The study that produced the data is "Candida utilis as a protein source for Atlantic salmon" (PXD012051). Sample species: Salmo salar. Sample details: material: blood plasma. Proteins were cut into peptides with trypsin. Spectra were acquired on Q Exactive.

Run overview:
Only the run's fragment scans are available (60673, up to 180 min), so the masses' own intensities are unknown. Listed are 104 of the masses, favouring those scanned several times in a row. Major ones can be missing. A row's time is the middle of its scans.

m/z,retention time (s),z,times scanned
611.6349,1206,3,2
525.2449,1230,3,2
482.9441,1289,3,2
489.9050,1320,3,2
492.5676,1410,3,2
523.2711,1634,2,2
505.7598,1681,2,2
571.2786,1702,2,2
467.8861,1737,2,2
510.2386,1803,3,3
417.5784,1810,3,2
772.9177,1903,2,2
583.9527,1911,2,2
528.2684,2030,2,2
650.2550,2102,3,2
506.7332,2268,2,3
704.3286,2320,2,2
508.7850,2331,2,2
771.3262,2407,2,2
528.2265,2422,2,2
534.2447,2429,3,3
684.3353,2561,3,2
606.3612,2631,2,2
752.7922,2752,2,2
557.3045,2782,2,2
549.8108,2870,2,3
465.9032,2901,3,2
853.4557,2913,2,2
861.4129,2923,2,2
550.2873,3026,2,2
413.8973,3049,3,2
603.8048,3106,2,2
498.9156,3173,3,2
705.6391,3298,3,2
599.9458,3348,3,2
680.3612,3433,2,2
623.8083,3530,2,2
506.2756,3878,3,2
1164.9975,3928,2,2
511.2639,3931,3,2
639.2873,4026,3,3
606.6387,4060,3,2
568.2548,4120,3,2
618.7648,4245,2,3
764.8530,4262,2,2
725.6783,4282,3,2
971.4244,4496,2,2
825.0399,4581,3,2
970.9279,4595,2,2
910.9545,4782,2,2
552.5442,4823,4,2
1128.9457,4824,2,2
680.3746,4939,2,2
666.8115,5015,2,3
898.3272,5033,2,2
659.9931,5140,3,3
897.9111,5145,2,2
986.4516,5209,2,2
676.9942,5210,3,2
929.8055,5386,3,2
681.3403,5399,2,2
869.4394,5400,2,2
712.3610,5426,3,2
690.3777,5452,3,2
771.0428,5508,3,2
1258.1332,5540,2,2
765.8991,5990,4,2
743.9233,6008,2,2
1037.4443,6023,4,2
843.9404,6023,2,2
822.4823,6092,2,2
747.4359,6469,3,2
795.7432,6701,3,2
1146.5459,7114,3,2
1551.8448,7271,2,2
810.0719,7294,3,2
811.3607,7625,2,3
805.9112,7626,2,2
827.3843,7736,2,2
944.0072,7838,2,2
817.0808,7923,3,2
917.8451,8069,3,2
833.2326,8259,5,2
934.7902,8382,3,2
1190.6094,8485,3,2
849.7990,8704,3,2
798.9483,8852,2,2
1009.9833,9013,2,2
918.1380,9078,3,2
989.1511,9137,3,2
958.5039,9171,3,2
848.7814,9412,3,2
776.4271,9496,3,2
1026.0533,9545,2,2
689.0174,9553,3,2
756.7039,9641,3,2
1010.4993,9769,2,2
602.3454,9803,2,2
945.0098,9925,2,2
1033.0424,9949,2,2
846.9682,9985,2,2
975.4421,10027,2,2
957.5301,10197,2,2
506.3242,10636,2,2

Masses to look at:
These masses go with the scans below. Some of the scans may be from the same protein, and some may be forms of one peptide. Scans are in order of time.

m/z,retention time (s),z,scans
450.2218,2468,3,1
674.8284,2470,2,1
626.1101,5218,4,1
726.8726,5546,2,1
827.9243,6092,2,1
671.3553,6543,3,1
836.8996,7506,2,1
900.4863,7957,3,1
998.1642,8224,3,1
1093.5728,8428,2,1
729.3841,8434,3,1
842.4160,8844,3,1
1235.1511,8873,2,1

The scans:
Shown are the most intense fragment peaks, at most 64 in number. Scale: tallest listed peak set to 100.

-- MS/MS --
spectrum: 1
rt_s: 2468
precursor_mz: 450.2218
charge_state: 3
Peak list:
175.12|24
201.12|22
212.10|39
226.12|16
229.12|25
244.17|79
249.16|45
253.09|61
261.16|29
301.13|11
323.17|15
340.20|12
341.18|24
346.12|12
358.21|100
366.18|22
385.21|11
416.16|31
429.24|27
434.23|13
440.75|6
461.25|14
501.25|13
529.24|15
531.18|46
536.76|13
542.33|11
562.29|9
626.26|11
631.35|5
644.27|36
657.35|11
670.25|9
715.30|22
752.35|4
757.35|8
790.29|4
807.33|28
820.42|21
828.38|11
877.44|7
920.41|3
Match: YIDHYDIAPNK
Reliability: very strong, 99%
Other possibilities: -
What each peak is: y2 (261.16), y3 (358.21), y4 (429.24), y5 (542.33), y6 (657.35), y7 (820.42), y9^2 (536.76), b4 (529.24), b6 (807.33), b7 (920.41), y3-H2O (340.20), y3-NH3 (341.18), a2 (249.16), a4 (501.25), internal IDH (366.18), internal DHY (416.16), internal DHYD (531.18)

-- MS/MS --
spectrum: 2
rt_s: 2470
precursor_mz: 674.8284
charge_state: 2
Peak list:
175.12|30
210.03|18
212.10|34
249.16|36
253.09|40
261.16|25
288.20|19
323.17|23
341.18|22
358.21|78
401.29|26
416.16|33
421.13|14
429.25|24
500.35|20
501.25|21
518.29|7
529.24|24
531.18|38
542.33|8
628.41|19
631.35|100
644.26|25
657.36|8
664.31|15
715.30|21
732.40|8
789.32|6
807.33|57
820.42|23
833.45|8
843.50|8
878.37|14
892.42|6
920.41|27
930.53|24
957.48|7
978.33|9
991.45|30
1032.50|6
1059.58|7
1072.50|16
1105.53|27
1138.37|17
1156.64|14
The same neutral mass as scan 1, at another charge and at about the same time. Shared peaks include scan 1's b6, b7, y2, y3, y4, y5, y6 and y7.
Match: YIDHYDIAPNK
Reliability: very strong, 99%
Other possibilities: -
What each peak is: y2 (261.16), y3 (358.21), y4 (429.25), y5 (542.33), y6 (657.36), y7 (820.42), y8 (957.48), y9 (1072.50), b4 (529.24), b6 (807.33), b7 (920.41), b8 (991.45), y3-NH3 (341.18), b6-H2O (789.32), a2 (249.16), a4 (501.25), a7 (892.42), internal DHY (416.16), internal DHYD (531.18)

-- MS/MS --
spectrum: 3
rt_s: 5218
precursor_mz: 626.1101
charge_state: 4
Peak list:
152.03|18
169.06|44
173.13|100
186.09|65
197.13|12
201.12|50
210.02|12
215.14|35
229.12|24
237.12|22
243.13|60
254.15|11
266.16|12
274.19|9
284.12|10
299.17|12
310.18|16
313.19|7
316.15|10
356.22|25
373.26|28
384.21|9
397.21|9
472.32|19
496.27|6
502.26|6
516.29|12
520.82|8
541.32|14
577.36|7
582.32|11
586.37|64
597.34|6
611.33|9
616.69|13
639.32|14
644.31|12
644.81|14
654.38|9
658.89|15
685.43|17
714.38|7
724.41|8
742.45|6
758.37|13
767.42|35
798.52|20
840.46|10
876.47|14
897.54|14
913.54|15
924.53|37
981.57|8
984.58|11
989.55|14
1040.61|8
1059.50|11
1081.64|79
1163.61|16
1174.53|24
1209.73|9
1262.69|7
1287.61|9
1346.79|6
Match: GQIEILPFKEHKPADLVNVVVR
Reliability: very strong, 99%
Other possibilities: -
What each peak is: y2 (274.19), y3 (373.26), y4 (472.32), y5 (586.37), y6 (685.43), y7 (798.52), y8 (913.54), y9 (984.58), y10 (1081.64), y10^2 (541.32), y11 (1209.73), y12 (1346.79), y16^2 (924.53), y16^3 (616.69), b2 (186.09), b3 (299.17), b6 (654.38), b2-NH3 (169.06), internal PAD (284.12), internal VNV (313.19), internal IEI (356.22), internal PADL (397.21), internal PADLV (496.27), internal PFKE (502.26), internal PFKEH (639.32), internal PFKEHK (767.42)

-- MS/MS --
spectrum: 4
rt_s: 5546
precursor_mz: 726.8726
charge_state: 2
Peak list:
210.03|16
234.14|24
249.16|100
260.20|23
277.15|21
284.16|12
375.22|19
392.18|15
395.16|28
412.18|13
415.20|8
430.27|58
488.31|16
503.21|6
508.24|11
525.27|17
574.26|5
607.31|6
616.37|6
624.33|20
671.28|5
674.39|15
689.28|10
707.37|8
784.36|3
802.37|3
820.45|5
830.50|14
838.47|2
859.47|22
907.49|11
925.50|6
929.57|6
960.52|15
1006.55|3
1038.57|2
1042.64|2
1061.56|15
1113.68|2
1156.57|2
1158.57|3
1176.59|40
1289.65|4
Match: YLDTTGQWIDLK
Reliability: very strong, 99%
Other possibilities: -
What each peak is: y2 (260.20), y3 (375.22), y4 (488.31), y5 (674.39), y7 (859.47), y8 (960.52), y9 (1061.56), y10 (1176.59), b2 (277.15), b3 (392.18), y10-H2O (1158.57), a2 (249.16), internal WID (415.20)

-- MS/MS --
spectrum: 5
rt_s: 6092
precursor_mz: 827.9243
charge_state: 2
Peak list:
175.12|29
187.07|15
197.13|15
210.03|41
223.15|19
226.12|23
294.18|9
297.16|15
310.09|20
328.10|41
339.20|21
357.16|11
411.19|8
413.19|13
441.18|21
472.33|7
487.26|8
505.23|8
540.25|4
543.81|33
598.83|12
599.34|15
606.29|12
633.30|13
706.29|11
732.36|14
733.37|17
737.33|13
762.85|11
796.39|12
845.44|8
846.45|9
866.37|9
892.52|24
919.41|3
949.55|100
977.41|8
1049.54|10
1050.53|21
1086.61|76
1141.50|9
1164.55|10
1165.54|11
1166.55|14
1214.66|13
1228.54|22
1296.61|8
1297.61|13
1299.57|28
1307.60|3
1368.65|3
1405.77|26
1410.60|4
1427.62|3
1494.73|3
Match: C[Pyro-carbamidomethyl]SPLQHGGYSILALR
Reliability: moderate, 70%
Other possibilities: other (very weak, 30%)
What each peak is: y1 (175.12), y4 (472.33), y8 (892.52), y9 (949.55), y10 (1086.61), y10^2 (543.81), y11 (1214.66), b3 (328.10), b4 (441.18), b6 (706.29), b12 (1296.61), y11-H2O^2 (598.83), b3-H2O (310.09), a4 (413.19), internal PLQ (339.20)

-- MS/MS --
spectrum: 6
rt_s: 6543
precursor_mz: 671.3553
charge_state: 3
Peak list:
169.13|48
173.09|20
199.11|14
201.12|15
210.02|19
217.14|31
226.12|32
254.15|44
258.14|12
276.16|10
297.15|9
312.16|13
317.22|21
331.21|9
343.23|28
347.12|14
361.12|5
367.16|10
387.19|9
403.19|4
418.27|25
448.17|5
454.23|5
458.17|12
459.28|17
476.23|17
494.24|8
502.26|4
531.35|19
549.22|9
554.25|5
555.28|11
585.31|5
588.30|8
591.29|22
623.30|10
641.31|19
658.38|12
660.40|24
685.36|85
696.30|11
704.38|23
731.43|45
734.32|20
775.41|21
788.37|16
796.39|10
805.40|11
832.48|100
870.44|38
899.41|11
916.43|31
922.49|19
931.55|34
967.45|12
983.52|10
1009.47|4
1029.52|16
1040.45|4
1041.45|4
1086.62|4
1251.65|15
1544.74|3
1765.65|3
Match: EHLNFFQLLGQPEINGR
Reliability: strong, 90%
Other possibilities: -
What each peak is: y4 (459.28), y5 (588.30), y6 (685.36), y8 (870.44), y9 (983.52), b4 (494.24), b5 (641.31), b6 (788.37), b7 (916.43), b8 (1029.52), y7-NH3 (796.39), b4-H2O (476.23), b5-H2O (623.30), b5-H2O^2 (312.16), b7-NH3 (899.41), internal PEIN (454.23)
Apparently also in the isolation window: ATVFTTSGSDIVTAELTGIK/3 at m/z 671.02, with b2 (173.09), y3 (317.22), y4 (418.27), y5 (531.35), y6 (660.40), y7 (731.43), y8 (832.48)

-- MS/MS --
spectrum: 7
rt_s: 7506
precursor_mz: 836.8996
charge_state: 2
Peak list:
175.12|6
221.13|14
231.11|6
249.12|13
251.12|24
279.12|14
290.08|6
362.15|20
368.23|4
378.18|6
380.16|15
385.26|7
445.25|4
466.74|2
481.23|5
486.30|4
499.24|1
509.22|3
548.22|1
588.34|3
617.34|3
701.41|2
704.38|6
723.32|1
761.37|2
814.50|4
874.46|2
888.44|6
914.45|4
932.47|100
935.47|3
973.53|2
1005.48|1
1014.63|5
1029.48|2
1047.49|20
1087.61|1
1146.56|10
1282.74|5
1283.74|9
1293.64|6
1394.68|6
Match: MFTFVDPMSMTPLR
Reliability: very strong, 99%
Other possibilities: -
What each peak is: y1 (175.12), y3 (385.26), y4 (486.30), y5 (617.34), y6 (704.38), y8 (932.47), y8^2 (466.74), y9 (1047.49), y10 (1146.56), y11 (1293.64), y12 (1394.68), b2 (279.12), b3 (380.16), y3-NH3 (368.23), y8-H2O (914.45), y9-H2O (1029.48), b3-H2O (362.15), b4-H2O (509.22), b6-H2O (723.32), a2 (251.12), internal FT-CO (221.13), internal FT-H2O (231.11), internal FT (249.12), internal PMSMT (548.22)

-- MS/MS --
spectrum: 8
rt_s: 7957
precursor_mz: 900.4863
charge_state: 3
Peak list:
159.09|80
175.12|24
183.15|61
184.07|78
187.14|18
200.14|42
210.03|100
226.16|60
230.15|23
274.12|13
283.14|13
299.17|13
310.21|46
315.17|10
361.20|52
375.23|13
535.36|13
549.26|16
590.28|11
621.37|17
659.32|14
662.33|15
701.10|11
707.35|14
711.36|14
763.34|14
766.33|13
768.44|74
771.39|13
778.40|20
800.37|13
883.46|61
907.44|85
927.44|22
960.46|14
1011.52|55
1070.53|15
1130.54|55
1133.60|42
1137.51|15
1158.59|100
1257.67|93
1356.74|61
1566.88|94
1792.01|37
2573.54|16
Match: TKGFC[Carbamidomethyl]IAEPKPLVVFQDFFVSLR via the M+1 peak
Reliability: very strong, 99%
Other possibilities: -
What each peak is: y1 (175.12), y3 (375.23), y5 (621.37), y6 (768.44), y7 (883.46), y8 (1011.52), y9 (1158.59), y10 (1257.67), y11 (1356.74), y13 (1566.88), y15 (1792.01), b2 (230.15), b6 (707.35), b7 (778.40), b8 (907.44), internal PK (226.16), internal C[Carbamidomethyl]I (274.12), internal PLV (310.21), internal PKPLV (535.36)

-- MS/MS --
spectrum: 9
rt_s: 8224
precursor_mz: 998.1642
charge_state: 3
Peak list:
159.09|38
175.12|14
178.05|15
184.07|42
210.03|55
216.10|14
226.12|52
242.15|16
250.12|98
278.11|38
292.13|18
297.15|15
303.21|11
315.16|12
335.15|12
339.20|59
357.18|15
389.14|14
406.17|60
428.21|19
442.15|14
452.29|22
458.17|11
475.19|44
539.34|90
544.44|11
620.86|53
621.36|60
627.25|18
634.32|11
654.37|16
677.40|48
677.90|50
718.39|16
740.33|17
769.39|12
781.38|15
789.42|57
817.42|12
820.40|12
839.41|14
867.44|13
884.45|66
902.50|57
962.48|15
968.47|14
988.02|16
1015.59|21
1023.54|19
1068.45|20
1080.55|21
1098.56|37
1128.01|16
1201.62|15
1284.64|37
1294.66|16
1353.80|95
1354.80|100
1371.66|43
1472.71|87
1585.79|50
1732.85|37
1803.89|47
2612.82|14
Match: NYQSVLQDAGLAFITSWVDTEDHVRK
Reliability: very strong, 99%
Other possibilities: -
What each peak is: y2 (303.21), y4 (539.34), y5 (654.37), y7 (884.45), y9 (1098.56), y10 (1284.64), y11 (1371.66), y12 (1472.71), y13 (1585.79), y14 (1732.85), y15 (1803.89), y19^2 (1080.55), b2 (278.11), b3 (406.17), y7-NH3 (867.44), b3-NH3 (389.14), b4-H2O (475.19), a2 (250.12), internal QS (216.10), internal LQ (242.15), internal YQ (292.13), internal QSV-H2O (297.15), internal QSV (315.16), internal LQD (357.18), internal LQDA (428.21), imm. W (159.09)

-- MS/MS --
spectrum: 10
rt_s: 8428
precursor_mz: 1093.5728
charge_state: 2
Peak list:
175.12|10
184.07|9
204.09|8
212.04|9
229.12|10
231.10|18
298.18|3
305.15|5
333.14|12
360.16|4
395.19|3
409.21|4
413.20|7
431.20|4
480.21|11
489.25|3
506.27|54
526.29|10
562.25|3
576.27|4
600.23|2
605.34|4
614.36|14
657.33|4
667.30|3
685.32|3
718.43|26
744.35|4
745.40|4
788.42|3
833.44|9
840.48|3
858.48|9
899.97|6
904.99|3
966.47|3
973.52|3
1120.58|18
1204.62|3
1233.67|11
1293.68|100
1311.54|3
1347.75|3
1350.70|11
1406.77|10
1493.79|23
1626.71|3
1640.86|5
Match: TELTTFSLPYSLDLVPSFR
Reliability: very strong, 99%
Other possibilities: -
What each peak is: y1 (175.12), y4 (506.27), y5 (605.34), y6 (718.43), y7 (833.44), y11 (1293.68), y12 (1406.77), y13 (1493.79), y14 (1640.86), b2 (231.10), y4-NH3 (489.25), internal LD (229.12), internal SLP (298.18), internal PYSLD (576.27)

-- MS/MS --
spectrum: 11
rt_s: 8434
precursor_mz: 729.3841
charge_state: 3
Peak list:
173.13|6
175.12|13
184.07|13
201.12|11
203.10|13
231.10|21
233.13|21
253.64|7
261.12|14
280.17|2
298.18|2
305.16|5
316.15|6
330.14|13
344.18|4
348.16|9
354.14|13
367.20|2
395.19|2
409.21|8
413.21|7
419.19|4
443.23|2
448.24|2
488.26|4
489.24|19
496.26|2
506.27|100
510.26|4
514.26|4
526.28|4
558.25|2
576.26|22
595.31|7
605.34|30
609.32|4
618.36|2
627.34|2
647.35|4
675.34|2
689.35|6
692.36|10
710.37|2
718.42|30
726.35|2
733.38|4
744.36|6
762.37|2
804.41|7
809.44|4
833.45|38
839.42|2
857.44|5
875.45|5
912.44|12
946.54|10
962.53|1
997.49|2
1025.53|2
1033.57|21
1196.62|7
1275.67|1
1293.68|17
Same neutral mass as scan 10, at another charge and at about the same time. Shared peaks include scan 10's b2, y1, y4, y5, y6, y7 and y11.
Match: TELTTFSLPYSLDLVPSFR
Reliability: very strong, 99%
Other possibilities: -
What each peak is: y1 (175.12), y4 (506.27), y4^2 (253.64), y5 (605.34), y6 (718.42), y7 (833.45), y9 (1033.57), y10 (1196.62), y11 (1293.68), y11^2 (647.35), b2 (231.10), b3 (344.18), y2-NH3 (305.16), y4-H2O (488.26), y4-NH3 (489.24), y11-H2O (1275.67), b6-H2O (675.34), b7-H2O (762.37), b8-H2O (875.45), a2 (203.10), internal SL-CO (173.13), internal SL (201.12), internal PY-CO (233.13), internal PY (261.12), internal SLP-H2O (280.17), internal SLP (298.18), internal SLD (316.15), internal PYS-H2O (330.14), internal PYS (348.16), internal PYSLD (576.26), internal PYSLDL (689.35)

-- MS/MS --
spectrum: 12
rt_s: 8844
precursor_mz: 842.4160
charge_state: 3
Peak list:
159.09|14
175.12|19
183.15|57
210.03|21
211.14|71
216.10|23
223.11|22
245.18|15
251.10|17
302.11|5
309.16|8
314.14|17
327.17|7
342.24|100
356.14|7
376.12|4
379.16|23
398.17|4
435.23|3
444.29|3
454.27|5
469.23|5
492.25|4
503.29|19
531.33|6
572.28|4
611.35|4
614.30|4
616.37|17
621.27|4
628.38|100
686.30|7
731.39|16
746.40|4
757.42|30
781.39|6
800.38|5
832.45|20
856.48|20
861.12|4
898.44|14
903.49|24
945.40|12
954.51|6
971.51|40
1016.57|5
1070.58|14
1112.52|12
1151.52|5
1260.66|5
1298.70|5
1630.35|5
Match: SYFPQTWMWDIVDVEPSGLVR
Reliability: strong, 90%
Other possibilities: -
What each peak is: y1 (175.12), y4 (444.29), y5 (531.33), y6 (628.38), y7 (757.42), y8 (856.48), y9 (971.51), y10 (1070.58), y12 (1298.70), b2 (251.10), b3 (398.17), y6-NH3 (611.35), a2 (223.11), internal PQT-H2O (309.16), internal PQT (327.17), internal PSGLV (454.27), imm. W (159.09)

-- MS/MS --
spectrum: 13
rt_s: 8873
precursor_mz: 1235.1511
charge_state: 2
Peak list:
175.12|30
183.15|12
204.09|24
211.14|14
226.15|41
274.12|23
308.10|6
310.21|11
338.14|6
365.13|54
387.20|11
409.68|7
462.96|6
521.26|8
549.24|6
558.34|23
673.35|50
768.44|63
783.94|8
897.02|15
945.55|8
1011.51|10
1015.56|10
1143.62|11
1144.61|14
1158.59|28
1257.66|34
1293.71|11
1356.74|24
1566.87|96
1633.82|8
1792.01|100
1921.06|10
Match: GFC[Carbamidomethyl]IAEPKPLVVFQDFFVSLR
Reliability: very strong, 99%
Other possibilities: -
What each peak is: y1 (175.12), y6 (768.44), y8 (1011.51), y9 (1158.59), y10 (1257.66), y11 (1356.74), y13 (1566.87), y13^2 (783.94), y15 (1792.01), y16 (1921.06), b3 (365.13), b5 (549.24), b12-H2O (1293.71), internal PL-CO (183.15), internal PL (211.14), internal PK (226.15), internal C[Carbamidomethyl]I (274.12), internal FC[Carbamidomethyl] (308.10), internal PLV (310.21)

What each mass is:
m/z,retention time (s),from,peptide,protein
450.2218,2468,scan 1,YIDHYDIAPNK,Complement C4-B (A0A1S3NRS7)
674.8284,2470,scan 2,YIDHYDIAPNK,Complement C4-B (A0A1S3NRS7)
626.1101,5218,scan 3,GQIEILPFKEHKPADLVNVVVR,Complement C4-B (A0A1S3NRS7)
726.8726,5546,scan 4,YLDTTGQWIDLK,Complement C4-B (A0A1S3NRS7)
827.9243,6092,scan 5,C[Pyro-carbamidomethyl]SPLQHGGYSILALR (uncertain),"Retinoic acid receptor responder protein 2 (A0ABM3EH65), if the peptide is right"
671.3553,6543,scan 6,EHLNFFQLLGQPEINGR,Retinoic acid receptor responder protein 2 (A0ABM3EH65)
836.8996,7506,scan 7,MFTFVDPMSMTPLR,Zona pellucida sperm-binding protein 4 (A0A1S3MLW1)
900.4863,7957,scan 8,TKGFC[Carbamidomethyl]IAEPKPLVVFQDFFVSLR via the M+1 peak,Complement C4-B (A0A1S3NRS7)
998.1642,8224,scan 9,NYQSVLQDAGLAFITSWVDTEDHVRK,Complement C4-B (A0A1S3NRS7)
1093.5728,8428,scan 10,TELTTFSLPYSLDLVPSFR,Complement C4-B (A0A1S3NRS7)
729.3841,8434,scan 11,TELTTFSLPYSLDLVPSFR,Complement C4-B (A0A1S3NRS7)
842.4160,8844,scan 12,SYFPQTWMWDIVDVEPSGLVR,Complement C4-B (A0A1S3NRS7)
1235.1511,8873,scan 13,GFC[Carbamidomethyl]IAEPKPLVVFQDFFVSLR,Complement C4-B (A0A1S3NRS7)

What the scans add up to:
- Scans 1, 2, 3, 4, 8, 9, 10, 11, 12 and 13: 8 peptides of Complement C4-B (LOC106581002, A0A1S3NRS7). These scans cover residues 515-533, 563-584, 632-657, 769-789, 811-833, 1016-1027 and 1482-1492 of its 1716 residues.